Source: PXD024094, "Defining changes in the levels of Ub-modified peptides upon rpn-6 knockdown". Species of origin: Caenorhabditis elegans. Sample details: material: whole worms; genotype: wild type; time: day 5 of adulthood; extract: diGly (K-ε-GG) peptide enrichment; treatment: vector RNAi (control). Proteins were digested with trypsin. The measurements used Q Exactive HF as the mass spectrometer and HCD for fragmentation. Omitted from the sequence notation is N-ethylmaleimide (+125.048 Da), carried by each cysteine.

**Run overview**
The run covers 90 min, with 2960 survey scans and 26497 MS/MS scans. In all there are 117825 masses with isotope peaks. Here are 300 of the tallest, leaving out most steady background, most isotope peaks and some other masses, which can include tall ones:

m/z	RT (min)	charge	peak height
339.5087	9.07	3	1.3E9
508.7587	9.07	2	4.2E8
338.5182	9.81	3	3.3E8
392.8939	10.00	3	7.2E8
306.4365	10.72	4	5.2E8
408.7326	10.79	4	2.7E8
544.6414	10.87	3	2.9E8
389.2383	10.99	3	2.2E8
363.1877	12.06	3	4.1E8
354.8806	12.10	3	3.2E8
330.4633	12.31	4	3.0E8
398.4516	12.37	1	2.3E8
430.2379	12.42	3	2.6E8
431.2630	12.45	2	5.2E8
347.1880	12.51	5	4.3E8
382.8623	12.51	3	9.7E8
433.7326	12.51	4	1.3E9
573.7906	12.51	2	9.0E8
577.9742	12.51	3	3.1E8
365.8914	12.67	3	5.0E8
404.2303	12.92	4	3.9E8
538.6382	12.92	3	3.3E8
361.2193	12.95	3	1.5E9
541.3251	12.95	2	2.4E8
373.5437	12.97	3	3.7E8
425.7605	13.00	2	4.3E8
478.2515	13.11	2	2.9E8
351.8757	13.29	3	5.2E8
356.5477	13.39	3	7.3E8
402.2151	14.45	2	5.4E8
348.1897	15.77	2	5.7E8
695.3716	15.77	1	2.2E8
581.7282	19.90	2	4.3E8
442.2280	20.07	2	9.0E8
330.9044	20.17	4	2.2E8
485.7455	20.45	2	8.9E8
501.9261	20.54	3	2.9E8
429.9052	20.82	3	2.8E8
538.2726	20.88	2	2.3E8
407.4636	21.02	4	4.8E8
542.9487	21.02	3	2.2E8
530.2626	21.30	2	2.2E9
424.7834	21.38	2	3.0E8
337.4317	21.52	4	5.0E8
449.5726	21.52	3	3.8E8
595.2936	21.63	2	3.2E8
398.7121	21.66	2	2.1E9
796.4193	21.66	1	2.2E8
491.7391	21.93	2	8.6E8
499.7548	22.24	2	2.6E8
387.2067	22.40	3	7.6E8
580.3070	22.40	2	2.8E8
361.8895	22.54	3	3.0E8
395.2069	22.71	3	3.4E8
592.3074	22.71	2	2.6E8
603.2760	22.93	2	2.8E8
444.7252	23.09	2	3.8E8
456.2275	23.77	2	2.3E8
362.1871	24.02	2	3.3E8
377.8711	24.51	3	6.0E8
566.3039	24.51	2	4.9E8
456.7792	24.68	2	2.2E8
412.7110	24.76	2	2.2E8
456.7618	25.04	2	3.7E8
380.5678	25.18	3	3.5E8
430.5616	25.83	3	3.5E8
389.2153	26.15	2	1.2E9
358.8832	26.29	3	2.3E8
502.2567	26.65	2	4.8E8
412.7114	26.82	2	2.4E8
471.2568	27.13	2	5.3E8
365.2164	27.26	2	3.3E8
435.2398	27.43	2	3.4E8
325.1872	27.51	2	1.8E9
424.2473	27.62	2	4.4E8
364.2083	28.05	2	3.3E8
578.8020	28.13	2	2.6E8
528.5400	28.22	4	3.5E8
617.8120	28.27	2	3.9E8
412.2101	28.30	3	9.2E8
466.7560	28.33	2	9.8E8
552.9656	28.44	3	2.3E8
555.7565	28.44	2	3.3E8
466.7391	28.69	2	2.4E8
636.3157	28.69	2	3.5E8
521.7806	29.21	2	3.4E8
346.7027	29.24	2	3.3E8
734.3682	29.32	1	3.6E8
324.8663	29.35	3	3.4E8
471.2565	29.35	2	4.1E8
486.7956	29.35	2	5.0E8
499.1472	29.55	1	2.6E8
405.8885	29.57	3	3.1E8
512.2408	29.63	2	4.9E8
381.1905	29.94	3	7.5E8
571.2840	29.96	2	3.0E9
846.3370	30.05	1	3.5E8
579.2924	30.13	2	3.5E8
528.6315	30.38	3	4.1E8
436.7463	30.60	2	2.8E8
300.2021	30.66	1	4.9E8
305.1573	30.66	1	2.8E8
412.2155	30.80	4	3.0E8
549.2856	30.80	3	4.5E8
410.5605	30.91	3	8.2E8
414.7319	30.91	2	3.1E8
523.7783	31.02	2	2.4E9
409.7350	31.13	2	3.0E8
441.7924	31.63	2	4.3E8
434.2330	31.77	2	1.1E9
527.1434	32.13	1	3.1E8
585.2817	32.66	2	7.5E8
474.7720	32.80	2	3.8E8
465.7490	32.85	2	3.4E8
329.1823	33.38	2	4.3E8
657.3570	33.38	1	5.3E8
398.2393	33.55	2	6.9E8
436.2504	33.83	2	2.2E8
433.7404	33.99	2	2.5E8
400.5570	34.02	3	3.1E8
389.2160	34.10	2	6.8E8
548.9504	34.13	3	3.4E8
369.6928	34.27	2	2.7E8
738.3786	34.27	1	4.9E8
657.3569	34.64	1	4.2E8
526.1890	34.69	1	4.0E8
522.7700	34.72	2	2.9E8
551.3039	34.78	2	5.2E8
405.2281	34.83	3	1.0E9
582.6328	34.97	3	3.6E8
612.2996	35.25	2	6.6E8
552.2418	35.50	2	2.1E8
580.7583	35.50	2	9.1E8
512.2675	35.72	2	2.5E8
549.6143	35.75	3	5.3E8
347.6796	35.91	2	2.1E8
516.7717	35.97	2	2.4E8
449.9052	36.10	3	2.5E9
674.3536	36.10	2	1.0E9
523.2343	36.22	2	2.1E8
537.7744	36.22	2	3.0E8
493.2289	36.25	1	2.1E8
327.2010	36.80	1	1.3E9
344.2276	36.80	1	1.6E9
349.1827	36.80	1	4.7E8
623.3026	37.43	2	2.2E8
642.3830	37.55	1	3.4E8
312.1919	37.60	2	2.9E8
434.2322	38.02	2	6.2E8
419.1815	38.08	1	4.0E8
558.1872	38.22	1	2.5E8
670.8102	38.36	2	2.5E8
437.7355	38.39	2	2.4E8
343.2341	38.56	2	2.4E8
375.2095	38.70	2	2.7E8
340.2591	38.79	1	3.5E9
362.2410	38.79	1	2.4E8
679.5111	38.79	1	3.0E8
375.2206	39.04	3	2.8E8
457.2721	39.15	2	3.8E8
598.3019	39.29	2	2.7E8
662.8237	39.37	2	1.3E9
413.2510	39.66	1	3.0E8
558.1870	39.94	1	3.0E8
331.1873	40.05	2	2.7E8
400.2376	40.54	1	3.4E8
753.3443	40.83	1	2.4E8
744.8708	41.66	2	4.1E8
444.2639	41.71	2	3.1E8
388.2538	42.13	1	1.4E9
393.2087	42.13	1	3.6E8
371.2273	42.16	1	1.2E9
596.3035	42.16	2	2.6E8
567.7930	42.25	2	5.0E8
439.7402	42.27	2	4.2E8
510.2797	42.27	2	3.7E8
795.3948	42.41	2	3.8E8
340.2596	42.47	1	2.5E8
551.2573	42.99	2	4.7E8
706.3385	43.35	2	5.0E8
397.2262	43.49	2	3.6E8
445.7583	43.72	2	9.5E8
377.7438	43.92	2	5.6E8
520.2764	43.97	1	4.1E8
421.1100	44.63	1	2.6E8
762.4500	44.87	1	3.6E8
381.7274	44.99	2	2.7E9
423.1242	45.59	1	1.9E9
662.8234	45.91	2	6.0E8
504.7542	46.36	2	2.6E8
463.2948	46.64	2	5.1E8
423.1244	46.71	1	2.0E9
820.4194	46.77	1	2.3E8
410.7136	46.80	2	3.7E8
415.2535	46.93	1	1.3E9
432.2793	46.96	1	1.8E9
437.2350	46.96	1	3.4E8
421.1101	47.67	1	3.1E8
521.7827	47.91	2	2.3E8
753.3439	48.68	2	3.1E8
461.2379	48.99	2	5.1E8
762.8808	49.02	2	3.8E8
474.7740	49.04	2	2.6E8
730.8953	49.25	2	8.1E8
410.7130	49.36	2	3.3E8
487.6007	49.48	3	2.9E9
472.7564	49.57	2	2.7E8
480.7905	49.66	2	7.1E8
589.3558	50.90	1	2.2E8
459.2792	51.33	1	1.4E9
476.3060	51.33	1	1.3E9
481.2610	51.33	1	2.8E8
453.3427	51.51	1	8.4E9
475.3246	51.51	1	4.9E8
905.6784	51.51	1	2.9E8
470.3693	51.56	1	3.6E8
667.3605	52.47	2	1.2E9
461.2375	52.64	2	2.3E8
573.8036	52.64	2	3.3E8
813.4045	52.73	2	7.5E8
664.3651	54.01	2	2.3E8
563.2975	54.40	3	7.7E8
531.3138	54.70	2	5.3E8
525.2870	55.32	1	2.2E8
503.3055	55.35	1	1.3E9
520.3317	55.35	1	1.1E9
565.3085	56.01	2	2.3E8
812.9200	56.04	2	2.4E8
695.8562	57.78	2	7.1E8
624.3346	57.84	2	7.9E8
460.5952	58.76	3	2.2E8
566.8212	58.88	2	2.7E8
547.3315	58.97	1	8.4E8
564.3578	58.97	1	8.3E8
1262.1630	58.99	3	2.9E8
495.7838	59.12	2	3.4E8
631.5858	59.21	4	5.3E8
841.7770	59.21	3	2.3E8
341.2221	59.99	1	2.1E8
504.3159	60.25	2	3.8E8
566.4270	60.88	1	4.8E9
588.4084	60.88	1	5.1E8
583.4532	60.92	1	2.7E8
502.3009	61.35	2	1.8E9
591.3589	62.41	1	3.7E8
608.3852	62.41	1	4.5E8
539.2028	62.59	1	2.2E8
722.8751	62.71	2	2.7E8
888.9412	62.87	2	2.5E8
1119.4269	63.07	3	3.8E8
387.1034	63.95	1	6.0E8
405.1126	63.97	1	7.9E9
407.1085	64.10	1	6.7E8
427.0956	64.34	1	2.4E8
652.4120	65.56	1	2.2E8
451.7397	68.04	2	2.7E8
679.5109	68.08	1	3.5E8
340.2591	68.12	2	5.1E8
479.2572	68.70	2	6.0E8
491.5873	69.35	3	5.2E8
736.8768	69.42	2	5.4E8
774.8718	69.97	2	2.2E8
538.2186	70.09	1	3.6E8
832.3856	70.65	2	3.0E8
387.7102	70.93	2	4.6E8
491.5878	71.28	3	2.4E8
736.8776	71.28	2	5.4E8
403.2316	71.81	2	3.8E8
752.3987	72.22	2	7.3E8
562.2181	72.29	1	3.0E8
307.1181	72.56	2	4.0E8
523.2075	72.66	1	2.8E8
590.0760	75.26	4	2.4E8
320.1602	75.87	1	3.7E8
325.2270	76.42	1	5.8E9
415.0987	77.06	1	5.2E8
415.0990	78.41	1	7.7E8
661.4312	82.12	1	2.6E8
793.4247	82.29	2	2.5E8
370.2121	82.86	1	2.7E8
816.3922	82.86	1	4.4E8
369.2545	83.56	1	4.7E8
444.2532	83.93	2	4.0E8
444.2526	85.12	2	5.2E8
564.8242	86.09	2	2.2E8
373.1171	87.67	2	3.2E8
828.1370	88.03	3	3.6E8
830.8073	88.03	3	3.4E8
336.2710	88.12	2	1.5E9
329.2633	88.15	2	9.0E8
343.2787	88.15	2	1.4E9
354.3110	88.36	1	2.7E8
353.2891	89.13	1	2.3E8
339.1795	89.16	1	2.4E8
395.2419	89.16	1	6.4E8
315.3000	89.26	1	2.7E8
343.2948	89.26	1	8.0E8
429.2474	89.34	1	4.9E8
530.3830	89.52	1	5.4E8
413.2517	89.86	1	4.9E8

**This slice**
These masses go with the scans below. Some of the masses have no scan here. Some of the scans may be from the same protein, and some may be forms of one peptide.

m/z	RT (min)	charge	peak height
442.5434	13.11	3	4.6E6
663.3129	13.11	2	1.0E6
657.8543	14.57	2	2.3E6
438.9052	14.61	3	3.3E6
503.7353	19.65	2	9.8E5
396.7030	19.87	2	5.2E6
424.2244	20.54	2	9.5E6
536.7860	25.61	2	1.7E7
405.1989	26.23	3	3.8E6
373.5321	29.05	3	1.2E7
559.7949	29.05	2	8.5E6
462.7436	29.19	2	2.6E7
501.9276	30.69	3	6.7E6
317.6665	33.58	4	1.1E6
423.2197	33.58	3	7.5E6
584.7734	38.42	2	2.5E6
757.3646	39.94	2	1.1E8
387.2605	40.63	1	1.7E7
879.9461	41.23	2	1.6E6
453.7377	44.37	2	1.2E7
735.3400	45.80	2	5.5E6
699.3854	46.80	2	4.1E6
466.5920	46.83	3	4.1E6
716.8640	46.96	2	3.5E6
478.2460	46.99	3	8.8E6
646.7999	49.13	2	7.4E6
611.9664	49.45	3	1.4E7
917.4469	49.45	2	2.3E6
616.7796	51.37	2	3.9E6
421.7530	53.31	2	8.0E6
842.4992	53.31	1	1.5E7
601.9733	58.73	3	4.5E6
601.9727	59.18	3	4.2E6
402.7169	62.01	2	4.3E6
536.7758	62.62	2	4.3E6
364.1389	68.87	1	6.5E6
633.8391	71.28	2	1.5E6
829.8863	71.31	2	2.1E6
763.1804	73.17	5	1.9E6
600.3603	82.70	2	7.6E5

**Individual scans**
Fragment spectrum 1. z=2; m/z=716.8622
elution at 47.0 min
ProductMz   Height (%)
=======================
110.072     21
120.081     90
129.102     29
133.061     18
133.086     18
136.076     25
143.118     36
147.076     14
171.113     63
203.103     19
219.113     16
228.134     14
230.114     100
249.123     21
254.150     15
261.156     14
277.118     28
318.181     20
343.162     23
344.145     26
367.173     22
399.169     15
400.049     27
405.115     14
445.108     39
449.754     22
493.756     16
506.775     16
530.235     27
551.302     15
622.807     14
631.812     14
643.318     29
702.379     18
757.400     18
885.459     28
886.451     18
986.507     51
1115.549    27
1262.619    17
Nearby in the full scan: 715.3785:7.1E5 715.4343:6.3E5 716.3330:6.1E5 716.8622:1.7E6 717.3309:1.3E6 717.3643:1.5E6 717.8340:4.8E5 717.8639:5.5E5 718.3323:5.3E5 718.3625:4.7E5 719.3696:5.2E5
Peptide: VAFETK(gg)IYHPN - 99%
Protein: Ubiquitin-conjugating enzyme E2 ubc-18 (ubc-18, Q21633)
Peaks accounted for: imm(H) 110.072 | imm(F) 120.081 | y1 133.061 | imm(Y) 136.076 | a2 143.118 | b2 171.113 | AF internal 219.113 | y2 230.114 | FE-CO internal 249.123 | FE internal 277.118 | b3 318.181 | y3 367.173 | y7²⁺ 493.756 | y4 530.235 | y9-H2O²⁺ 622.807 | y9²⁺ 631.812 | y5 643.318 | y6 885.459 | y7 986.507 | y8 1115.549 | y9 1262.619

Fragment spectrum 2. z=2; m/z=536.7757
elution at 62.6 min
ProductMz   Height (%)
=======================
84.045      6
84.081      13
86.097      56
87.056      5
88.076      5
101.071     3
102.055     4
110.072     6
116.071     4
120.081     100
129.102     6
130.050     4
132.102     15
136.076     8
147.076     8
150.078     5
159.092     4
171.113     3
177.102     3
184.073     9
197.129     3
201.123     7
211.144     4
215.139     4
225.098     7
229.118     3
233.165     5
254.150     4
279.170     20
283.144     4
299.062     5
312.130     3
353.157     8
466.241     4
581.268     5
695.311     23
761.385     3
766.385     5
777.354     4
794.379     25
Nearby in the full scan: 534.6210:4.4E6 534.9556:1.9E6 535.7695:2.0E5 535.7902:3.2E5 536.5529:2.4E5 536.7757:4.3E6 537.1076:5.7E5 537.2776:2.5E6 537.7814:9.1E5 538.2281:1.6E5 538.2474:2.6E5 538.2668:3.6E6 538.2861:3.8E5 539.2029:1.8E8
Peptide: SHQLDNVFI - 99%
Protein: Small nuclear ribonucleoprotein Sm D3 (snr-1, Q17348)
Peaks accounted for: imm(Q-NH3) 84.045 | imm(L/I) 86.097 | imm(N) 87.056 | imm(Q) 101.071 | imm(H) 110.072 | imm(F) 120.081 | y1 132.102 | LD-CO internal 201.123 | b2 225.098 | LD internal 229.118 | y2 279.170 | b3 353.157 | b4 466.241 | b5 581.268 | b6 695.311 | a7 766.385 | b7-NH3 777.354 | b7 794.379

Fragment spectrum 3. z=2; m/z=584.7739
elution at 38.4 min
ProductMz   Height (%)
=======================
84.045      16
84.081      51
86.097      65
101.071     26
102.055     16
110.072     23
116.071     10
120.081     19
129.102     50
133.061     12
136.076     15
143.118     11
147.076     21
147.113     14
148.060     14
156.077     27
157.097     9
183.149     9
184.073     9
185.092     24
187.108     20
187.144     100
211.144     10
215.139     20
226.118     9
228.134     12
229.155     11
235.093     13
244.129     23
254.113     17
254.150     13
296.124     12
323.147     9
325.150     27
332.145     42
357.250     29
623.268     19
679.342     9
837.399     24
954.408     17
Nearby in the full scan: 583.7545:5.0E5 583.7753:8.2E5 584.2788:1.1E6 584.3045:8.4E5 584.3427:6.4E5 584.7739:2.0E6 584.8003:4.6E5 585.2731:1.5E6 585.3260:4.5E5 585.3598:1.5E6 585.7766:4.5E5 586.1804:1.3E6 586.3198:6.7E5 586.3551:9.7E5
Peptide: TINWHGQPSE - 65%
Protein: VAB-10A protein (G5EEC3), if the peptide is right
Peaks accounted for: imm(E-H2O) 84.045 | imm(L/I) 86.097 | imm(Q) 101.071 | imm(E) 102.055 | imm(H) 110.072 | y1 148.060 | a2 187.144 | b2 215.139 | y2 235.093 | HGQ internal 323.147 | y3 332.145 | b7 837.399 | y8 954.408

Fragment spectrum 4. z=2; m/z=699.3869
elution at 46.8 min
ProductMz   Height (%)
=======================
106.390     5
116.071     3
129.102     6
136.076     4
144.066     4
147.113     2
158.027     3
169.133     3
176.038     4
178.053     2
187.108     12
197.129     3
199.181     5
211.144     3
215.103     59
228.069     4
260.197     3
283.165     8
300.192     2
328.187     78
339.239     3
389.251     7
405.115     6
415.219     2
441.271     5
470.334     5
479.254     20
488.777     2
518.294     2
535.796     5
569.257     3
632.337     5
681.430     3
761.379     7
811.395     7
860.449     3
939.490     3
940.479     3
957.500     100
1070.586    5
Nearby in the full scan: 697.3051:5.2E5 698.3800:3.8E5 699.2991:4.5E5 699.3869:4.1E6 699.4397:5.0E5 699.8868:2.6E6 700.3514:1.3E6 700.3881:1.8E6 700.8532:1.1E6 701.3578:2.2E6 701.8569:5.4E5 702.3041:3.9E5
Peptide: DVLIPVENEK(gg)K - 99%
Protein: p-GlycoProtein related (pgp-8, G5EG03)
Peaks accounted for: y1-H2O 129.102 | y1 147.113 | PV-CO internal 169.133 | a2 187.108 | PV internal 197.129 | IP internal 211.144 | b2 215.103 | a3 300.192 | b3 328.187 | y2 389.251 | b4 441.271 | y7²⁺ 479.254 | y3 518.294 | y8²⁺ 535.796 | PVENE internal 569.257 | y4 632.337 | y5 761.379 | PVENEK(gg) internal 811.395 | y6 860.449 | y7-H2O 939.490 | y7-NH3 940.479 | y7 957.500 | y8 1070.586

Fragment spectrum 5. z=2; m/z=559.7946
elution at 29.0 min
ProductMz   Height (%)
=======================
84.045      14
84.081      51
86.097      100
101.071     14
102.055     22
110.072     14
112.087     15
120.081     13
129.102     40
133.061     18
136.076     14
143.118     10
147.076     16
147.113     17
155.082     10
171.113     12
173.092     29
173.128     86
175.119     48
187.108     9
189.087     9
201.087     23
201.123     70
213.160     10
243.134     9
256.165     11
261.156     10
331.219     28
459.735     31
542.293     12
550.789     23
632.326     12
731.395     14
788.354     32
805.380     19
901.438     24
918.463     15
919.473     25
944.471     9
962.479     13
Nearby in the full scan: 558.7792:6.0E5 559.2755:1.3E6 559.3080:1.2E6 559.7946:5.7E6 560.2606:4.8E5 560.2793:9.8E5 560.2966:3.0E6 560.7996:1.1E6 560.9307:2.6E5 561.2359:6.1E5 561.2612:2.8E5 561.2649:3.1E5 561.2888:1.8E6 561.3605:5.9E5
Peptide: SIISEEERR - 95%
Protein: Nucleolin homolog 1 (nucl-1, O45181)
Peaks accounted for: imm(E-H2O) 84.045 | imm(L/I) 86.097 | imm(E) 102.055 | imm(R-NH3) 112.087 | a2 173.128 | y1 175.119 | b2 201.123 | y2 331.219 | y7²⁺ 459.735 | prec-H2O²⁺ 550.789 | y6 805.380 | y7-NH3 901.438 | y7 918.463 | b8 944.471

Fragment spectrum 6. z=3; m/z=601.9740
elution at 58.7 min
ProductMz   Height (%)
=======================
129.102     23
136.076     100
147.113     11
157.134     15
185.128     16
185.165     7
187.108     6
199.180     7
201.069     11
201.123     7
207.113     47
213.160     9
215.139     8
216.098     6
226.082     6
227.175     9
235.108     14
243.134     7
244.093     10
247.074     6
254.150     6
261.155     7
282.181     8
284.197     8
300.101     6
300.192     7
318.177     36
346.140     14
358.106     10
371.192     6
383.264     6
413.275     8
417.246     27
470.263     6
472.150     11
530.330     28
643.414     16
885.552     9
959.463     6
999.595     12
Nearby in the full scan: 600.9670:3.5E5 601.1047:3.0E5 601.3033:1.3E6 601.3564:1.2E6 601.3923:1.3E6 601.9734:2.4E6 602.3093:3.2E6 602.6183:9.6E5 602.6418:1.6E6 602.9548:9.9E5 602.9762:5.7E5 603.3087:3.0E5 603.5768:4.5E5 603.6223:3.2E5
Peptide: YACENVNK(gg)LLVGNK - 99%
Protein: RAB family (rab-1, Q9UAQ6)
Peaks accounted for: y1-H2O 129.102 | imm(Y) 136.076 | y1 147.113 | LV-CO internal 185.165 | LL-CO internal 199.180 | a2 207.113 | LV internal 213.160 | EN-CO internal 216.098 | EN-H2O internal 226.082 | LL internal 227.175 | b2 235.108 | EN internal 244.093 | y2 261.155 | AC internal 300.101 | y3 318.177 | CE internal 358.106 | LLVG internal 383.264 | y4 417.246 | CEN internal 472.150 | y5 530.330 | y6 643.414 | y7 885.552 | y8 999.595

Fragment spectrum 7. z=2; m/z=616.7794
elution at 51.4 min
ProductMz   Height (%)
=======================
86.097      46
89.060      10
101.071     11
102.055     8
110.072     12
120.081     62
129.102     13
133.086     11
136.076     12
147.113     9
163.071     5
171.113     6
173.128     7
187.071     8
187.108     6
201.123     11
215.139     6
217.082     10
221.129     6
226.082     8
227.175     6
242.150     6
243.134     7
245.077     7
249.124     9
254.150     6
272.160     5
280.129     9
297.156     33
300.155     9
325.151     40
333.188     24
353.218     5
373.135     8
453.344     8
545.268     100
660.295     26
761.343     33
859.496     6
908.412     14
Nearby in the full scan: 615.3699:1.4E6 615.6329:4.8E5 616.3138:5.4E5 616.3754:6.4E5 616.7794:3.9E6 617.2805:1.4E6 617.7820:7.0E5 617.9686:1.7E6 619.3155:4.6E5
Peptide: (pyro)-QNVFTDPDTGR - 99%
Protein: VAB-10A protein (G5EEC3)
Peaks accounted for: imm(Q) 101.071 | imm(F) 120.081 | TD internal 217.082 | FT-CO internal 221.129 | b2 226.082 | FT internal 249.124 | a3 297.156 | b3 325.151 | y3 333.188 | y5 545.268 | y6 660.295 | y7 761.343 | y8 908.412

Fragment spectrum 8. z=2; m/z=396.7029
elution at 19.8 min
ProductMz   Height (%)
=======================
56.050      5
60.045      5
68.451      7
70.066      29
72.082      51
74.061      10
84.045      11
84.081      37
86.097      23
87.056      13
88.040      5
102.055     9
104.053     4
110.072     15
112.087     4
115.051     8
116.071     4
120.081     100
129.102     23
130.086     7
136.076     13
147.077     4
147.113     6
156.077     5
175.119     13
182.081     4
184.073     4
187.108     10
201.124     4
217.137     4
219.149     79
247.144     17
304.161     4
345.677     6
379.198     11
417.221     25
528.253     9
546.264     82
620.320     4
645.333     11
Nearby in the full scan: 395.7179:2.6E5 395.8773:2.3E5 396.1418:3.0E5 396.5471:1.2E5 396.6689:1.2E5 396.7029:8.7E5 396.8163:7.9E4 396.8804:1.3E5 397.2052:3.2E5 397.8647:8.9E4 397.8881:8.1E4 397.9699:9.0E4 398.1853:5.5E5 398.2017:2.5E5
Peptide: FVEGANR - 95%
Protein: VAB-10A protein (G5EEC3)
Peaks accounted for: imm(V) 72.082 | imm(E-H2O) 84.045 | imm(N) 87.056 | imm(E) 102.055 | imm(R-NH3) 112.087 | imm(F) 120.081 | y1 175.119 | a2 219.149 | b2 247.144 | y4 417.221 | y5-H2O 528.253 | y5 546.264 | y6 645.333

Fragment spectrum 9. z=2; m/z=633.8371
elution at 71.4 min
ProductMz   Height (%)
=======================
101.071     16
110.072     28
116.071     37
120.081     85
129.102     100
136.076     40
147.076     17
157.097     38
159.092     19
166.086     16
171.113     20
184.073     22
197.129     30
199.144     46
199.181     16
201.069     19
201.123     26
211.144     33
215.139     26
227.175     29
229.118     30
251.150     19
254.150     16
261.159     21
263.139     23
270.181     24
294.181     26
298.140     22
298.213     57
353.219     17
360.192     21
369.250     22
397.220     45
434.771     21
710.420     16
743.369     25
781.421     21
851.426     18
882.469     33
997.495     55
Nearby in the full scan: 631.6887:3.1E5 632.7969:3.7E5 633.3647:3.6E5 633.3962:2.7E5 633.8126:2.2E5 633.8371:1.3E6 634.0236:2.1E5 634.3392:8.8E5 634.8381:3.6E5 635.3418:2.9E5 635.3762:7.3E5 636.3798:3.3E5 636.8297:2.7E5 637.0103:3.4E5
Peptide: GVIDGDSLLHLQ - 99%
Protein: VAB-10A protein (G5EEC3)
Peaks accounted for: imm(Q) 101.071 | imm(H) 110.072 | a2 129.102 | y1 147.076 | b2 157.097 | b3 270.181 | y3 397.220 | y6 710.420 | y8 882.469 | y9 997.495

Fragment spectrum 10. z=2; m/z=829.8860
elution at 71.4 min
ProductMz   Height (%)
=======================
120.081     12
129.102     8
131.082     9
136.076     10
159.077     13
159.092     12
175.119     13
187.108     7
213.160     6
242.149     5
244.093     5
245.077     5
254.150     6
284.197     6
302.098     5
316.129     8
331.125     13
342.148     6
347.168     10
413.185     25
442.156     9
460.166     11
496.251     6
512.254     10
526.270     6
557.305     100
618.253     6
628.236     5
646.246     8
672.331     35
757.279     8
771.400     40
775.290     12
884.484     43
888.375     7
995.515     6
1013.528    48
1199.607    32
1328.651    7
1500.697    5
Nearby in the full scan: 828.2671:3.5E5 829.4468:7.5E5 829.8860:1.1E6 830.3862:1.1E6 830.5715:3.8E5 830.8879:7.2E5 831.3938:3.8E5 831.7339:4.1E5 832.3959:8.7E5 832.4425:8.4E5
Peptide: SAGDEWEIVDPIGDR - 99%
Protein: VAB-10A protein (G5EEC3)
Peaks accounted for: a2 131.082 | b2 159.077 | imm(W) 159.092 | y1 175.119 | IV internal 213.160 | AGD internal 244.093 | DE internal 245.077 | GDE internal 302.098 | EW internal 316.129 | b4 331.125 | y3 347.168 | b5-H2O 442.156 | b5 460.166 | y5 557.305 | a6 618.253 | b6-H2O 628.236 | b6 646.246 | y6 672.331 | b7-H2O 757.279 | y7 771.400 | b7 775.290 | y8 884.484 | b8 888.375 | y9-H2O 995.515 | y9 1013.528 | y10 1199.607 | y11 1328.651 | y13 1500.697

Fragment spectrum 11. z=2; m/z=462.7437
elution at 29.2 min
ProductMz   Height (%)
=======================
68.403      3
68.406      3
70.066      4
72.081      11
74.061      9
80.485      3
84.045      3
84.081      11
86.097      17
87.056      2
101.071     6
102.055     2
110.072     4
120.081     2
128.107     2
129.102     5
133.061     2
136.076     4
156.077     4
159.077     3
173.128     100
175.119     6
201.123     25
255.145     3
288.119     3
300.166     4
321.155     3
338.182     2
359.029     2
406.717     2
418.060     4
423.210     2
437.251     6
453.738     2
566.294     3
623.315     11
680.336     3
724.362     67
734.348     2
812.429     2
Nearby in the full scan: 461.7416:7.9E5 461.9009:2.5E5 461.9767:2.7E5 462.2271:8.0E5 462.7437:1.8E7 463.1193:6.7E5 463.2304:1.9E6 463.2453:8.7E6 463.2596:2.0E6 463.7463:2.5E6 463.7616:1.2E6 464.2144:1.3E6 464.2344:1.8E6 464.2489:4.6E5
Peptide: TVTGEVYR - 99%
Protein: Small nuclear ribonucleoprotein Sm D3 (snr-1, Q17348)
Peaks accounted for: imm(V) 72.081 | a1 74.061 | imm(E-H2O) 84.045 | imm(E) 102.055 | imm(Y) 136.076 | TG internal 159.077 | a2 173.128 | y1 175.119 | b2 201.123 | TGE internal 288.119 | y2-NH3 321.155 | y2 338.182 | y3 437.251 | prec-H2O²⁺ 453.738 | y4 566.294 | y5 623.315 | y6 724.362

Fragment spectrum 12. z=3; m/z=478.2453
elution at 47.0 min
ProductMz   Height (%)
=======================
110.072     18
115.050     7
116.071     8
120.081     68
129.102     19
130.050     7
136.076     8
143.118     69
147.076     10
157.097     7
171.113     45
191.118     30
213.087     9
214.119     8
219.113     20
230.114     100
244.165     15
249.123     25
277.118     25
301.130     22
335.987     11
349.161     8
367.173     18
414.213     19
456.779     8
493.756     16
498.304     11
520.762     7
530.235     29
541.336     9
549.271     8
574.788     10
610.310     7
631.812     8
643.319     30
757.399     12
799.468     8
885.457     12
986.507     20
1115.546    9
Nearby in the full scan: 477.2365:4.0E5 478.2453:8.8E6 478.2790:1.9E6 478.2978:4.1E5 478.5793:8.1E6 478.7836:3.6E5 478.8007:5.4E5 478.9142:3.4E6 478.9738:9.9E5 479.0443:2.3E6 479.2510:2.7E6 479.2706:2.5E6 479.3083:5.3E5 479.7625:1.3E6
The same neutral mass as scan 1, in a different charge state and at about the same time. The peaks in common include scan 1's y3, y4, y5, y6, y7, y7²⁺, y8 and y9²⁺.
Peptide: VAFETK(gg)IYHPN - 99%
Protein: Ubiquitin-conjugating enzyme E2 ubc-18 (ubc-18, Q21633)
Peaks accounted for: imm(H) 110.072 | y1-H2O 115.050 | imm(F) 120.081 | imm(Y) 136.076 | a2 143.118 | b2 171.113 | AF-CO internal 191.118 | y2-NH3 213.087 | AF internal 219.113 | y2 230.114 | FE-CO internal 249.123 | FE internal 277.118 | YH internal 301.130 | y3-H2O 349.161 | y3 367.173 | IYH internal 414.213 | y7²⁺ 493.756 | y4 530.235 | y8-H2O²⁺ 549.271 | y9²⁺ 631.812 | y5 643.319 | y6 885.457 | y7 986.507 | y8 1115.546

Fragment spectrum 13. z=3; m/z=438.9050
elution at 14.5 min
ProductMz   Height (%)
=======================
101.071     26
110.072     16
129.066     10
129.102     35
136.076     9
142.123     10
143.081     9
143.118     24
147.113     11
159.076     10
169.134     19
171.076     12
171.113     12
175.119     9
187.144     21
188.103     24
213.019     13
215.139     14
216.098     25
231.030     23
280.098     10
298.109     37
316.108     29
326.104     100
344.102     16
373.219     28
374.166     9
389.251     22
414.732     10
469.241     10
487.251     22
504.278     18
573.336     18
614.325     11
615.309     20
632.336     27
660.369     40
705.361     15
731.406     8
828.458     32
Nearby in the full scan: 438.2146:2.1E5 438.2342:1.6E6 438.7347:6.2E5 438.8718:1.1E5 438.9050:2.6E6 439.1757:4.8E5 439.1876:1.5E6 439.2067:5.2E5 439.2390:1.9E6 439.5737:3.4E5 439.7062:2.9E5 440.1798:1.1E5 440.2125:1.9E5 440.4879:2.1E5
Peptide: ITGSQPVQDK(gg)K - 99%
Protein: RAB family (rab-1, Q9UAQ6)
Peaks accounted for: imm(Q) 101.071 | y1-H2O 129.102 | y1 147.113 | a2 187.144 | b2 215.139 | TGSQ internal 374.166 | y2 389.251 | y6²⁺ 414.732 | b5-H2O 469.241 | b5 487.251 | y3 504.278 | y4-H2O 614.325 | y4-NH3 615.309 | y4 632.336 | y5 731.406 | y6 828.458

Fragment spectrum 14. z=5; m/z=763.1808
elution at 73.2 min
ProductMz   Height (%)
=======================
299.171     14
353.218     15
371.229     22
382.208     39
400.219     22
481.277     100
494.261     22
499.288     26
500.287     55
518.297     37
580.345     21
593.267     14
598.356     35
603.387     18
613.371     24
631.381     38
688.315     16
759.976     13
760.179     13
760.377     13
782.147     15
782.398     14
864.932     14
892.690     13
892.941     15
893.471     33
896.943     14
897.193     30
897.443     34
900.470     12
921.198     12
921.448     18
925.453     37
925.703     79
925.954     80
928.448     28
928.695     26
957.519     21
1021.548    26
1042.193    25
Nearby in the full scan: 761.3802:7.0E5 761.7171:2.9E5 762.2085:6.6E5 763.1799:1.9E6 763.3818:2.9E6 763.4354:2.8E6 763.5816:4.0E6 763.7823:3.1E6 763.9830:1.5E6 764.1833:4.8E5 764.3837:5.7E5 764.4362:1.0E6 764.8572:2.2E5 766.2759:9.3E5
Peptide: INEGHHPDVDAIEDEVQKLNVRWENVNSQIASR - 60%
Protein: VAB-10A protein (G5EEC3), if the peptide is right
Peaks accounted for: b11²⁺ 593.267 | b6 688.315 | y15²⁺ 893.471 | y16²⁺ 957.519 | y17²⁺ 1021.548 | y27³⁺ 1042.193

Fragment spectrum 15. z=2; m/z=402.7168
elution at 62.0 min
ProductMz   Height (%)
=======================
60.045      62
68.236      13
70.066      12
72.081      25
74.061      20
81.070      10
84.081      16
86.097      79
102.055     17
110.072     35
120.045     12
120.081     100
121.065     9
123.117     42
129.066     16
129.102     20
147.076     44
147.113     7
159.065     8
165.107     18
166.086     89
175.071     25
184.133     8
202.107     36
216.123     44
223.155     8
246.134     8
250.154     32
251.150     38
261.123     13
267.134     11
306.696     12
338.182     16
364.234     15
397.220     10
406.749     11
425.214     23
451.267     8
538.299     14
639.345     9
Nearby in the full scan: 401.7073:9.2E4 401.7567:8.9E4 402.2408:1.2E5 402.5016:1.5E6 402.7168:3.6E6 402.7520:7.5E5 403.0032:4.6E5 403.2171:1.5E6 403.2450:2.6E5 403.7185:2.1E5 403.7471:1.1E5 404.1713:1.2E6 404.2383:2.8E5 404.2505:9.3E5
Peptide: SSLHLTF - 90%
Protein: VAB-10A protein (G5EEC3)
Peaks accounted for: a1 60.045 | imm(T) 74.061 | imm(L/I) 86.097 | imm(H) 110.072 | imm(F) 120.081 | a2 147.076 | y1 166.086 | b2 175.071 | LH-CO internal 223.155 | LH internal 251.150 | y2 267.134 | SLH internal 338.182 | LHL internal 364.234 | a4 397.220 | b4 425.214 | SLHL internal 451.267 | b5 538.299 | b6 639.345

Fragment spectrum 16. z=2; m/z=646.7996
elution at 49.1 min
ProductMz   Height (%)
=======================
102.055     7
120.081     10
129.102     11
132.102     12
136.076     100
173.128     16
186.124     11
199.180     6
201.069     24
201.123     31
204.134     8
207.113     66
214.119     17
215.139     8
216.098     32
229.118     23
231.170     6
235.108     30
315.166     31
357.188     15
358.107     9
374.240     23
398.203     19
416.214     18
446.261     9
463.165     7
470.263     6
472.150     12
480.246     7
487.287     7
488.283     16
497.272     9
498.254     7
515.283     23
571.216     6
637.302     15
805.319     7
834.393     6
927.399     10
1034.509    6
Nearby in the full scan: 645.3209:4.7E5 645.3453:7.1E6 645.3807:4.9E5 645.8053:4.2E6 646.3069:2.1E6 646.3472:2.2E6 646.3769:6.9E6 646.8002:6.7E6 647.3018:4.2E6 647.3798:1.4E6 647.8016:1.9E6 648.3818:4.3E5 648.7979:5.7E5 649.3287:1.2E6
Relative to scan 6, this peptide measures about 511.32 Da lighter. The peaks in common include that scan's b2. Shifted by that mass: that scan's y6 to 132.102 (y1 here), y7 to 374.240 (y2 here), y8 to 488.283 (y3 here).
Peptide: YACENVNK(gg)L - 99%
Protein: RAB family (rab-1, Q9UAQ6)
Peaks accounted for: imm(E) 102.055 | y1 132.102 | imm(Y) 136.076 | a2 207.113 | b2 235.108 | y2 374.240 | b3 463.165 | CEN internal 472.150 | y3 488.283 | CENV internal 571.216 | b6 805.319

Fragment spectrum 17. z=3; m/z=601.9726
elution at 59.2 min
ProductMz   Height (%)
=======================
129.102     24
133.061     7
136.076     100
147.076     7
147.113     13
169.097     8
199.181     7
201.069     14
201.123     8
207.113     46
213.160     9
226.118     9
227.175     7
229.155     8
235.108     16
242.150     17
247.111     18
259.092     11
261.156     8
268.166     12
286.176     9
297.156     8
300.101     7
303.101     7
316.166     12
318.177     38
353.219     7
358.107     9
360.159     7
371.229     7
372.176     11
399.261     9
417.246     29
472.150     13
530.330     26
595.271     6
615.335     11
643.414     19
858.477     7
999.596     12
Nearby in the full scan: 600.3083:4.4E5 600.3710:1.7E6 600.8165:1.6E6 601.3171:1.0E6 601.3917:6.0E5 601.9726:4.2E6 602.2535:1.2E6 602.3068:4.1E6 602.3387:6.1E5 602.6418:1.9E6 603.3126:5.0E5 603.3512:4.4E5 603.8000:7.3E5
Same precursor as scan 6 and at about the same time. Shared peaks include that scan's b2, y1, y2, y3, y4, y5, y6 and y8.
Peptide: YACENVNK(gg)LLVGNK - 99%
Protein: RAB family (rab-1, Q9UAQ6)
Peaks accounted for: y1-H2O 129.102 | imm(Y) 136.076 | y1 147.113 | LL-CO internal 199.181 | a2 207.113 | LV internal 213.160 | LL internal 227.175 | b2 235.108 | y2 261.156 | AC internal 300.101 | y3 318.177 | CE internal 358.107 | y4 417.246 | CEN internal 472.150 | y5 530.330 | y6 643.414 | y8 999.596

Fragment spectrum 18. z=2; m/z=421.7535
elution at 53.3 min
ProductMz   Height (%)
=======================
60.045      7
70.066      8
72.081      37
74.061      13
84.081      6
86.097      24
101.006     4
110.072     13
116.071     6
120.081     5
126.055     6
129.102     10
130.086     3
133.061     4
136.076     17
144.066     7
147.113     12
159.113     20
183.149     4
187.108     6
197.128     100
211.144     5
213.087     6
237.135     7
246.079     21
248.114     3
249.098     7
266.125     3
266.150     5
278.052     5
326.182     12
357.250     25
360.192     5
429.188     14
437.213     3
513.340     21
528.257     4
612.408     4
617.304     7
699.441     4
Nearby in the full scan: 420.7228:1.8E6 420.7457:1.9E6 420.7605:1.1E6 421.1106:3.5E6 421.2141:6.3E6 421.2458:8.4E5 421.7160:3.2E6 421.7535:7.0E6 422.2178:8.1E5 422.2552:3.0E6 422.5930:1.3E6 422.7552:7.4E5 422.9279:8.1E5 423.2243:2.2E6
Peptide: (ac)-TSVGVPIK - 99%
Protein: Small nuclear ribonucleoprotein Sm D3 (snr-1, Q17348)
Peaks accounted for: imm(S) 60.045 | imm(P) 70.066 | imm(V) 72.081 | imm(T) 74.061 | imm(K-NH3) 84.081 | imm(L/I) 86.097 | a1 116.071 | y1-H2O 129.102 | y1-NH3 130.086 | b1 144.066 | y1 147.113 | b2-H2O 213.087 | y3 357.250 | y5 513.340 | y6 612.408 | y7 699.441

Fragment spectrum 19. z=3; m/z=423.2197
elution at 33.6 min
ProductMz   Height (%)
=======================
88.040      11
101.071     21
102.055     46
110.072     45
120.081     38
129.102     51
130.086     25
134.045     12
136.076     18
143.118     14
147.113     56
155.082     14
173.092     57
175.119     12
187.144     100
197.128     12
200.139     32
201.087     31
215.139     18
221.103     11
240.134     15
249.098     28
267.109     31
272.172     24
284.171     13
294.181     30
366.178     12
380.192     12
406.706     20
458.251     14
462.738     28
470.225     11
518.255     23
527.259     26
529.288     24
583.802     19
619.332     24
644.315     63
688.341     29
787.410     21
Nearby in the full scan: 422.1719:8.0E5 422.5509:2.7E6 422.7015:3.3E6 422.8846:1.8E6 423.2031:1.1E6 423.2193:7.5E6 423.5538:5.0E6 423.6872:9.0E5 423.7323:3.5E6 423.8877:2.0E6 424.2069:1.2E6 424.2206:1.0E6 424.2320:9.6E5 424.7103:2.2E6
Peptide: TLEHVFEQHK - 99%
Protein: VAB-10A protein (G5EEC3)
Peaks accounted for: imm(Q) 101.071 | imm(E) 102.055 | imm(H) 110.072 | imm(F) 120.081 | y1-H2O 129.102 | y1-NH3 130.086 | y1 147.113 | a2 187.144 | b2-H2O 197.128 | b2 215.139 | EH-H2O internal 249.098 | EH internal 267.109 | y2 284.171 | EHV internal 366.178 | LEH internal 380.192 | y7²⁺ 462.738 | y8-H2O²⁺ 518.255 | y8²⁺ 527.259 | y9²⁺ 583.802 | y5 688.341 | y6 787.410

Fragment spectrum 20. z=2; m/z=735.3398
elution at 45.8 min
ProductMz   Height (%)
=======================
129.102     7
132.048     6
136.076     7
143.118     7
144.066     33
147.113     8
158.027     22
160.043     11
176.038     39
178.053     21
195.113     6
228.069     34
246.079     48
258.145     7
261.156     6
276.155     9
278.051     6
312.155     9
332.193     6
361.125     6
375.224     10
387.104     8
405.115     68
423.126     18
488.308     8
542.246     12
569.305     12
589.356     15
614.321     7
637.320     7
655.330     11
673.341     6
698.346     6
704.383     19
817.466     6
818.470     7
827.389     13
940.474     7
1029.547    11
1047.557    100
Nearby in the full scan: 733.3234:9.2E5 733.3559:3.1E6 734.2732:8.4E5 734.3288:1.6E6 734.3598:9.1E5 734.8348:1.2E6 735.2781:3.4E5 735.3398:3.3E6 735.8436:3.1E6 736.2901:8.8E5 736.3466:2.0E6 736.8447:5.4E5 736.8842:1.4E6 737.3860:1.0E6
Peptide: GLDDEIEEPEPAR - 80%
Protein: ABC-type antigen peptide transporter (haf-9, O44897), if the peptide is right
Peaks accounted for: a2 143.118 | a3 258.145 | y5 569.305 | y6 698.346 | y7 827.389 | y8 940.474

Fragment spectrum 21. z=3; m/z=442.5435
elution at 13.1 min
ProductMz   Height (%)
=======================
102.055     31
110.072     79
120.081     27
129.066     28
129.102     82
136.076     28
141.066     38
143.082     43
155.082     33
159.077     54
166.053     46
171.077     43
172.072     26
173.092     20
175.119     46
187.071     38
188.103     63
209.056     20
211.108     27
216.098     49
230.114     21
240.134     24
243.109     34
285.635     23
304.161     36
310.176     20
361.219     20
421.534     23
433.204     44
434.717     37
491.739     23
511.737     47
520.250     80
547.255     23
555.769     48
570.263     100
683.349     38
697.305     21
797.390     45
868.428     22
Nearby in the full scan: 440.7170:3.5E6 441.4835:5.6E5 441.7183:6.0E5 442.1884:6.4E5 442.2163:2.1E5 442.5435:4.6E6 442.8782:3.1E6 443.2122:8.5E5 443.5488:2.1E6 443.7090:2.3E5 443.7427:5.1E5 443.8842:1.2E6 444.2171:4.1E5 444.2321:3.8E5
Peptide: NTAGNANLHEER - 99%
Protein: SHSP domain-containing protein (hsp-43, B0M0L8)
Peaks accounted for: imm(E) 102.055 | imm(H) 110.072 | AG internal 129.066 | TA-H2O internal 155.082 | GN internal 172.072 | TA internal 173.092 | y1 175.119 | a2 188.103 | b2 216.098 | TAG internal 230.114 | AGN internal 243.109 | y4²⁺ 285.635 | y2 304.161 | y3 433.204 | y7²⁺ 434.717 | y8²⁺ 491.739 | b10²⁺ 511.737 | y9²⁺ 520.250 | y10-NH3²⁺ 547.255 | y10²⁺ 555.769 | y4 570.263 | y5 683.349 | y6 797.390 | y7 868.428

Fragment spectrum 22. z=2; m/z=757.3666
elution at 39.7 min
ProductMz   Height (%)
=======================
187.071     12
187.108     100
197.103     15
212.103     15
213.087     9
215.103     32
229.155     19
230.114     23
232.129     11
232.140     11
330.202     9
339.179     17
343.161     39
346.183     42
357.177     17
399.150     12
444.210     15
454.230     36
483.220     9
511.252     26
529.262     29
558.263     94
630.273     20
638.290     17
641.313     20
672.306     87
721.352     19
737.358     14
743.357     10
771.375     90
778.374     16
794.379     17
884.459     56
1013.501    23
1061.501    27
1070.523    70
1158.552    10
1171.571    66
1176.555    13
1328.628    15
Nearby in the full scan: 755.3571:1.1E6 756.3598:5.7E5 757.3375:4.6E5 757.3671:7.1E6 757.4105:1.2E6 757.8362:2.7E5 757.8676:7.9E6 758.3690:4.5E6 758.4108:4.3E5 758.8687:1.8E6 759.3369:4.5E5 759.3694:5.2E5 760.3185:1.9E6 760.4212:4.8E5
Peptide: DVQTGEIVNPDNGR - 99%
Protein: VAB-10A protein (G5EEC3)
Peaks accounted for: GE internal 187.071 | a2 187.108 | NP internal 212.103 | PD internal 213.087 | b2 215.103 | QT internal 230.114 | y2 232.140 | b3 343.161 | y3 346.183 | b4 444.210 | b5-H2O 483.220 | y5 558.263 | b6 630.273 | y12-H2O²⁺ 641.313 | y6 672.306 | b7 743.357 | y7 771.375 | y8 884.459 | y9 1013.501 | y10 1070.523 | y11 1171.571

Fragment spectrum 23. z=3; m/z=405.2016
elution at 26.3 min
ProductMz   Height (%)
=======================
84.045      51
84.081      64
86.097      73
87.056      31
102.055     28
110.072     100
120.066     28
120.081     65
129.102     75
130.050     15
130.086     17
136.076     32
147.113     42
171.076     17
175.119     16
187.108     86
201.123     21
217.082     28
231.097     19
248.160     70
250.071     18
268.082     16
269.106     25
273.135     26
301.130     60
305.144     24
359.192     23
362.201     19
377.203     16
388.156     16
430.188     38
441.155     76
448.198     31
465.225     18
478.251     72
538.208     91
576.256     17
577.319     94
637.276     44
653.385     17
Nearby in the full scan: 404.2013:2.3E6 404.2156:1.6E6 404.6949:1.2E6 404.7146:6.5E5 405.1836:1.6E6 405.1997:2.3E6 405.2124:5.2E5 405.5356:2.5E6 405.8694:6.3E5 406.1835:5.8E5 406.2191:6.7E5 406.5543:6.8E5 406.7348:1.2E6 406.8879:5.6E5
Peptide: MHGDPVVTETK - 99%
Protein: VAB-10A protein (G5EEC3)
Peaks accounted for: imm(E-H2O) 84.045 | imm(K-NH3) 84.081 | imm(E) 102.055 | imm(H) 110.072 | y1-H2O 129.102 | y1-NH3 130.086 | y1 147.113 | VT internal 201.123 | TE internal 231.097 | y2 248.160 | b2 269.106 | y3-H2O 359.192 | y3 377.203 | b4 441.155 | y4 478.251 | b5 538.208 | y5 577.319 | b6 637.276

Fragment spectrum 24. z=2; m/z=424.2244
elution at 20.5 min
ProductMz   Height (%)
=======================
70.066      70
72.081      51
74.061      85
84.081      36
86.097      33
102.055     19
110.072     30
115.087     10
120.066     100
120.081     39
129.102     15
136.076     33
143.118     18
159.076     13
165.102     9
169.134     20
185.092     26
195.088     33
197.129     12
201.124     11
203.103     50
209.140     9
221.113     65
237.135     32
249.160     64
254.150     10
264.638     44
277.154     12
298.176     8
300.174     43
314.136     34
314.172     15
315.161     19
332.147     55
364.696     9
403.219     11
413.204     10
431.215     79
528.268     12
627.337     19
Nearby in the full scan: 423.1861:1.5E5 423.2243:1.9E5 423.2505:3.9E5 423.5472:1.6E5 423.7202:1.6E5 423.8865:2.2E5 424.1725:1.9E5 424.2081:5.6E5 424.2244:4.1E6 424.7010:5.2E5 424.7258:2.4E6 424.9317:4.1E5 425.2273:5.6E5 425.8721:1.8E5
Peptide: GHHVPVTT - 99%
Protein: VAB-10A protein (G5EEC3)
Peaks accounted for: imm(P) 70.066 | imm(V) 72.081 | imm(T) 74.061 | y1-H2O 102.055 | imm(H) 110.072 | y1 120.066 | VP-CO internal 169.134 | b2 195.088 | VP internal 197.129 | VT internal 201.124 | y2-H2O 203.103 | HV-CO internal 209.140 | y2 221.113 | HV internal 237.135 | b5²⁺ 264.638 | PVT internal 298.176 | b3-H2O 314.136 | b6²⁺ 314.172 | b3 332.147 | b7²⁺ 364.696 | a4 403.219 | b4-H2O 413.204 | b4 431.215 | b5 528.268 | b6 627.337

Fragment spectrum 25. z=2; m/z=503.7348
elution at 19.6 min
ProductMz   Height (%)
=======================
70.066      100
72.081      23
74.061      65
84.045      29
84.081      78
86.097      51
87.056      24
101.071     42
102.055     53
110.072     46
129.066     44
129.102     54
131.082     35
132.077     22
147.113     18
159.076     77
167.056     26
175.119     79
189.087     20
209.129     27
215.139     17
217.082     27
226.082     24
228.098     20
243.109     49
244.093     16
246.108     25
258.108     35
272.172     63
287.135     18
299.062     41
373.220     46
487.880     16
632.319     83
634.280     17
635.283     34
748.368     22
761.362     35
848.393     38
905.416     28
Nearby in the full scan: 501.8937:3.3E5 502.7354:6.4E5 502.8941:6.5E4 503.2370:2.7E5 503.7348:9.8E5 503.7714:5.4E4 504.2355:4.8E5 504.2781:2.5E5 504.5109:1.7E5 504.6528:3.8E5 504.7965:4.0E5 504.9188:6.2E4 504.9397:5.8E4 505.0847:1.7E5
Peptide: TGSEQMTPR - 99%
Protein: SH3 domain-containing protein (eps-8, A0A4V6M3U0)
Peaks accounted for: imm(P) 70.066 | a1 74.061 | imm(E-H2O) 84.045 | imm(Q) 101.071 | imm(E) 102.055 | a2 131.082 | b2 159.076 | y1 175.119 | SE-CO internal 189.087 | SE internal 217.082 | b3-H2O 228.098 | b3 246.108 | EQ internal 258.108 | y2 272.172 | y3 373.220 | y5 632.319 | y6 761.362 | y7 848.393 | y8 905.416

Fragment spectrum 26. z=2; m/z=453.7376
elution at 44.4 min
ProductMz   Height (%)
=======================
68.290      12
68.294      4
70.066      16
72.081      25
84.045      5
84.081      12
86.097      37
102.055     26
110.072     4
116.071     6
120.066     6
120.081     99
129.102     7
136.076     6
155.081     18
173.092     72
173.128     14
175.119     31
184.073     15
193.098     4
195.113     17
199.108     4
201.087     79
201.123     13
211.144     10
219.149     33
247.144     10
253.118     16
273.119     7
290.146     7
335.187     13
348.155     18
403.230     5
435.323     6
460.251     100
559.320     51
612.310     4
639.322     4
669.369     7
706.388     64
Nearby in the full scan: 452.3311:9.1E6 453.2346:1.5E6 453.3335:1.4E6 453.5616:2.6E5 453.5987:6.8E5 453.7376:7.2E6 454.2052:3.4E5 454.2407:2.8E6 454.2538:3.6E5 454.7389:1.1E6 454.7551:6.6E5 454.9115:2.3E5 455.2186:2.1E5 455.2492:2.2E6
Peptide: AEFVGIDR - 99%
Protein: VAB-10A protein (G5EEC3)
Peaks accounted for: imm(V) 72.081 | imm(E-H2O) 84.045 | imm(L/I) 86.097 | imm(E) 102.055 | imm(F) 120.081 | a2 173.092 | y1 175.119 | b2 201.087 | FV-CO internal 219.149 | FV internal 247.144 | y2-NH3 273.119 | y2 290.146 | b3 348.155 | y3 403.230 | y4 460.251 | y5 559.320 | y6 706.388

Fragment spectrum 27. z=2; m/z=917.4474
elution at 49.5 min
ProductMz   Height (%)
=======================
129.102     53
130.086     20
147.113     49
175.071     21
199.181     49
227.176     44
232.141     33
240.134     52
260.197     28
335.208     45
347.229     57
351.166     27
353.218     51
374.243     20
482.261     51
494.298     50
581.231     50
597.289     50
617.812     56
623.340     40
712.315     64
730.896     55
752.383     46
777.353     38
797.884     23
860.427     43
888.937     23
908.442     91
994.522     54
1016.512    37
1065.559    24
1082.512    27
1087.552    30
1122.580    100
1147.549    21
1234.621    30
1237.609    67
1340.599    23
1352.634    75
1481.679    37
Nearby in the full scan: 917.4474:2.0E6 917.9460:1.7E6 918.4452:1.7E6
Peptide: (pyro)-QKLEDDGAK(gg)EEFSLK - 99%
Protein: Amino acid transporter transmembrane domain-containing protein (CELE_Y59H11AR.4, Q9N321)
Peaks accounted for: y1-H2O 129.102 | y1-NH3 130.086 | y1 147.113 | b2 240.134 | y2 260.197 | b3-H2O 335.208 | y3 347.229 | b3 353.218 | b4 482.261 | y4 494.298 | b5 597.289 | y5 623.340 | b6 712.315 | y6 752.383 | y13²⁺ 797.884 | prec-H2O²⁺ 908.442 | y7 994.522 | y8 1065.559 | b9 1082.512 | y9 1122.580 | y10 1237.609 | b11 1340.599 | y11 1352.634 | y12 1481.679

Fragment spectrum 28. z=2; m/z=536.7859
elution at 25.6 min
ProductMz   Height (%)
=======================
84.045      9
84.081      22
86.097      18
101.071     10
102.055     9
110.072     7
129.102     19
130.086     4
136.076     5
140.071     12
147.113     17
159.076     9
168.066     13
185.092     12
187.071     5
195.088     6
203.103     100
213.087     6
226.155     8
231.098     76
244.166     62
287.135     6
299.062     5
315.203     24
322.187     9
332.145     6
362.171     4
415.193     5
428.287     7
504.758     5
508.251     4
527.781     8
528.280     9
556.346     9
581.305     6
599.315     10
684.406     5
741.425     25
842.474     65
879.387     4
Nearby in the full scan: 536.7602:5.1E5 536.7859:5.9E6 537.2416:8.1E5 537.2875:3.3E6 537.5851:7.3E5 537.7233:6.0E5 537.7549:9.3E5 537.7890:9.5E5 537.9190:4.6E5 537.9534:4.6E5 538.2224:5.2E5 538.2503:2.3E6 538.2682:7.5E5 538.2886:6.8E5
Peptide: TETGQQLAPK - 99%
Protein: VAB-10A protein (G5EEC3)
Peaks accounted for: imm(E-H2O) 84.045 | imm(K-NH3) 84.081 | imm(L/I) 86.097 | imm(Q) 101.071 | imm(E) 102.055 | y1-H2O 129.102 | y1-NH3 130.086 | y1 147.113 | TG internal 159.076 | a2 203.103 | b2-H2O 213.087 | y2-H2O 226.155 | b2 231.098 | y2 244.166 | TGQ internal 287.135 | y3 315.203 | b3 332.145 | TGQQ internal 415.193 | y4 428.287 | prec-H2O²⁺ 527.781 | prec-H2O²⁺ 13C 528.280 | y5 556.346 | y6 684.406 | y7 741.425 | y8 842.474

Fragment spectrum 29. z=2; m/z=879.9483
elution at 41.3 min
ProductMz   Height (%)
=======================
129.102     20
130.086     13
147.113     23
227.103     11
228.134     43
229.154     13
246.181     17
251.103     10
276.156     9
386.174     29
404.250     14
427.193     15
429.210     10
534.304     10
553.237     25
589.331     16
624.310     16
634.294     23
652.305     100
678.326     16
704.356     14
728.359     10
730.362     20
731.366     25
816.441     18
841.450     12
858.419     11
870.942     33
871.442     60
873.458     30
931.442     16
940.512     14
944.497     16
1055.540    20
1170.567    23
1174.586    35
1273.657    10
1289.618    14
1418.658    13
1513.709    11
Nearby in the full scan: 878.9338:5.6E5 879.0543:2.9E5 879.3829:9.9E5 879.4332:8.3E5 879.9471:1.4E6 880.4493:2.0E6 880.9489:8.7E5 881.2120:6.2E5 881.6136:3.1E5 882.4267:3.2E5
Peptide: EAIREEIVDDNAGTVK - 99%
Protein: VAB-10A protein (G5EEC3)
Peaks accounted for: y1-H2O 129.102 | y1-NH3 130.086 | y1 147.113 | y2-NH3 229.154 | y2 246.181 | y4 404.250 | y6 589.331 | b11-NH3²⁺ 634.294 | b12²⁺ 678.326 | y7 704.356 | b6 728.359 | b7 841.450 | prec-H2O²⁺ 870.942 | prec-NH3²⁺ 871.442 | b8 940.512 | b9 1055.540 | b10 1170.567 | y12 1289.618 | b14 1513.709

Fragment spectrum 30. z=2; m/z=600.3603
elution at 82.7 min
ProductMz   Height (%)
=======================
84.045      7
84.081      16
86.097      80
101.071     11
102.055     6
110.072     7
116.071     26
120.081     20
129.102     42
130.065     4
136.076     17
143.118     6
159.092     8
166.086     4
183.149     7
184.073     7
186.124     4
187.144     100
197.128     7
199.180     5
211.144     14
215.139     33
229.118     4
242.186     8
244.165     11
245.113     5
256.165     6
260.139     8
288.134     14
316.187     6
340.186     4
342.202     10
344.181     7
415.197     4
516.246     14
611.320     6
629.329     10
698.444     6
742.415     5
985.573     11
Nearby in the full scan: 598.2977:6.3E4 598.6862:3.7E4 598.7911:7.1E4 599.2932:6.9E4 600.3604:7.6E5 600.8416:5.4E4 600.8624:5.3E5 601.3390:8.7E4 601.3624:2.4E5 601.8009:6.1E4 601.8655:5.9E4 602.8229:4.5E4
Peptide: TITWIDILKP - 90%
Protein: VAB-10A protein (G5EEC3)
Peaks accounted for: imm(K-NH3) 84.081 | imm(L/I) 86.097 | y1 116.071 | imm(W) 159.092 | a2 187.144 | b2-H2O 197.128 | b2 215.139 | ID internal 229.118 | LK internal 242.186 | y2 244.165 | TW-CO internal 260.139 | TW internal 288.134 | b3 316.187 | IDI internal 342.202 | WID internal 415.197 | TWID internal 516.246 | y6 698.444 | y8 985.573

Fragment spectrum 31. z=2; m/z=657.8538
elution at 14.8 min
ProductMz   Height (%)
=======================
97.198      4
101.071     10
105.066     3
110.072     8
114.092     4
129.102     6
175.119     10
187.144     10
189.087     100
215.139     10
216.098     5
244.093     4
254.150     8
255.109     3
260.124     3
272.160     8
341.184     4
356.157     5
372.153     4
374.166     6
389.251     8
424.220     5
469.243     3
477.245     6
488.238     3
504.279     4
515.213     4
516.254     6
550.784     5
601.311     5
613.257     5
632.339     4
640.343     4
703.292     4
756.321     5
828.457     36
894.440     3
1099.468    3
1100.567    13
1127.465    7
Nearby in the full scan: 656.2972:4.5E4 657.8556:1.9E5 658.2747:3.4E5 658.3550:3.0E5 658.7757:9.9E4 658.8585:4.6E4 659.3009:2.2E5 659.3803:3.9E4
Same neutral mass as scan 13, in a different charge state and at about the same time. Shared peaks include that scan's b2, y2, y3, y4 and y6.
Peptide: ITGSQPVQDK(gg)K - 98%
Protein: RAB family (rab-1, Q9UAQ6)
Peaks accounted for: imm(Q) 101.071 | y1-H2O 129.102 | a2 187.144 | b2 215.139 | b3-H2O 254.150 | b3 272.160 | b4-H2O 341.184 | TGSQ internal 374.166 | y2 389.251 | b5-H2O 469.243 | y3 504.279 | y9²⁺ 550.784 | y10²⁺ 601.311 | y4 632.339 | y6 828.457 | y9 1100.567

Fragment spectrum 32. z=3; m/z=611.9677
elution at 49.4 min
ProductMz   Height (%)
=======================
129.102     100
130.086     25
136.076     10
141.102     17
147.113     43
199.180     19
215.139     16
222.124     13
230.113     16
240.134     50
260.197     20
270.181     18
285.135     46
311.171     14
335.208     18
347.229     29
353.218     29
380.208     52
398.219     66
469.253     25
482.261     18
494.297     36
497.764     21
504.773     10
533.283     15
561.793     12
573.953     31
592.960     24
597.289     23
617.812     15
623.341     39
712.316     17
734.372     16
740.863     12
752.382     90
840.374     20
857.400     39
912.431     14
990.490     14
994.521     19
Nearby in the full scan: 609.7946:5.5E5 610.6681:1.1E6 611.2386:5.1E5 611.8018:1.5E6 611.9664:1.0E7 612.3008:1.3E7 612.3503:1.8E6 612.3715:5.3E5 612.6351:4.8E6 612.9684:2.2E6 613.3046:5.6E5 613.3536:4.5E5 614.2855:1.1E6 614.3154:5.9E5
The same neutral mass as scan 27, at another charge and at about the same time. Recurring here: scan 27's b6, y1, y2, y3, y4, y5, y6 and y7.
Peptide: (pyro)-QKLEDDGAK(gg)EEFSLK - 99%
Protein: Amino acid transporter transmembrane domain-containing protein (CELE_Y59H11AR.4, Q9N321)
Peaks accounted for: y1-H2O 129.102 | y1-NH3 130.086 | y1 147.113 | b2-H2O 222.124 | b2 240.134 | y2 260.197 | b3-H2O 335.208 | y3 347.229 | b3 353.218 | b4 482.261 | y4 494.297 | y7²⁺ 497.764 | y8²⁺ 533.283 | y9²⁺ 561.793 | b5 597.289 | y5 623.341 | b6 712.316 | y6-H2O 734.372 | y6 752.382 | b8 840.374 | y7 994.521

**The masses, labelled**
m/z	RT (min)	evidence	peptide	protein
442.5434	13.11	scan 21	NTAGNANLHEER	hsp-43
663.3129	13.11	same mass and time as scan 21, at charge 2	NTAGNANLHEER	hsp-43
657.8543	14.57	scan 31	ITGSQPVQDK(gg)K	rab-1
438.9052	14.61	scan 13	ITGSQPVQDK(gg)K	rab-1
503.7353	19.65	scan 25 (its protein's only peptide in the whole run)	TGSEQMTPR	eps-8 (rests on one peptide)
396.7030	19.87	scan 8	FVEGANR	VAB-10A protein (G5EEC3)
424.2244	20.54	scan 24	GHHVPVTT	VAB-10A protein (G5EEC3)
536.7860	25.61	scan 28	TETGQQLAPK	VAB-10A protein (G5EEC3)
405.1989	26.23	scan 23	MHGDPVVTETK	VAB-10A protein (G5EEC3)
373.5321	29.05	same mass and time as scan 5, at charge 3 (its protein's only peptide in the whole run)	SIISEEERR	nucl-1 (rests on one peptide)
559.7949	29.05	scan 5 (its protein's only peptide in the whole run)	SIISEEERR	nucl-1 (rests on one peptide)
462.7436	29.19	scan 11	TVTGEVYR	snr-1
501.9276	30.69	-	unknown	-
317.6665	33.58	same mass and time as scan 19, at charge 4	TLEHVFEQHK	VAB-10A protein (G5EEC3)
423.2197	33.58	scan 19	TLEHVFEQHK	VAB-10A protein (G5EEC3)
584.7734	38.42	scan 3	TINWHGQPSE (uncertain)	VAB-10A protein (G5EEC3), if the peptide is right
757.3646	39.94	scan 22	DVQTGEIVNPDNGR	VAB-10A protein (G5EEC3)
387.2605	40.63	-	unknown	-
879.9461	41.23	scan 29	EAIREEIVDDNAGTVK	VAB-10A protein (G5EEC3)
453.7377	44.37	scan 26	AEFVGIDR	VAB-10A protein (G5EEC3)
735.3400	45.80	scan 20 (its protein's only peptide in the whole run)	GLDDEIEEPEPAR (uncertain)	haf-9, if the peptide is right (rests on one peptide)
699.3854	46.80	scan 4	DVLIPVENEK(gg)K	pgp-8
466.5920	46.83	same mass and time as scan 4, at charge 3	DVLIPVENEK(gg)K	pgp-8
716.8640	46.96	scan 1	VAFETK(gg)IYHPN	ubc-18
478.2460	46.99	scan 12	VAFETK(gg)IYHPN	ubc-18
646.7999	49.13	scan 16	YACENVNK(gg)L	rab-1
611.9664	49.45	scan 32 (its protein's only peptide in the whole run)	(pyro)-QKLEDDGAK(gg)EEFSLK	Amino acid transporter transmembrane domain-containing protein (Q9N321) (rests on one peptide)
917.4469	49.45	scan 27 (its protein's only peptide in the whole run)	(pyro)-QKLEDDGAK(gg)EEFSLK	Amino acid transporter transmembrane domain-containing protein (Q9N321) (rests on one peptide)
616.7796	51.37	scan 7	(pyro)-QNVFTDPDTGR	VAB-10A protein (G5EEC3)
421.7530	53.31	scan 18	(ac)-TSVGVPIK	snr-1
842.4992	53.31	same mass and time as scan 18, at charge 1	(ac)-TSVGVPIK	snr-1
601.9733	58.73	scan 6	YACENVNK(gg)LLVGNK	rab-1
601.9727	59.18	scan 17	YACENVNK(gg)LLVGNK	rab-1
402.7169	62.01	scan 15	SSLHLTF	VAB-10A protein (G5EEC3)
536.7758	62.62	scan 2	SHQLDNVFI	snr-1
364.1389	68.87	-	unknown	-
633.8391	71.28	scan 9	GVIDGDSLLHLQ	VAB-10A protein (G5EEC3)
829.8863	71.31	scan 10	SAGDEWEIVDPIGDR	VAB-10A protein (G5EEC3)
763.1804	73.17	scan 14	INEGHHPDVDAIEDEVQKLNVRWENVNSQIASR (uncertain)	VAB-10A protein (G5EEC3), if the peptide is right
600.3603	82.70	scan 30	TITWIDILKP	VAB-10A protein (G5EEC3)

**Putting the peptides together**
- Scans 2, 11 and 18: 3 peptides of Small nuclear ribonucleoprotein Sm D3 (snr-1, Q17348). These scans cover residues 2-9, 23-30 and 56-64 of its 136 residues.
- Scans 6, 13, 16, 17 and 31: 3 peptides of RAB family (rab-1, Q9UAQ6). These scans cover residues 112-125 and 190-200 of its 205 residues.
- Scans 7, 8, 9, 10, 15, 19, 22, 23, 24, 26, 28, 29 and 30: 13 peptides of VAB-10A protein (G5EEC3). These scans cover residues 565-574, 1499-1513, 2141-2150, 2511-2526, 2722-2732, 2750-2757, 2898-2907, 2923-2930, 3052-3062, 3112-3118, 3125-3136, 3159-3165 and 3309-3322 of its 3436 residues. Scans 3 and 14 may belong here too.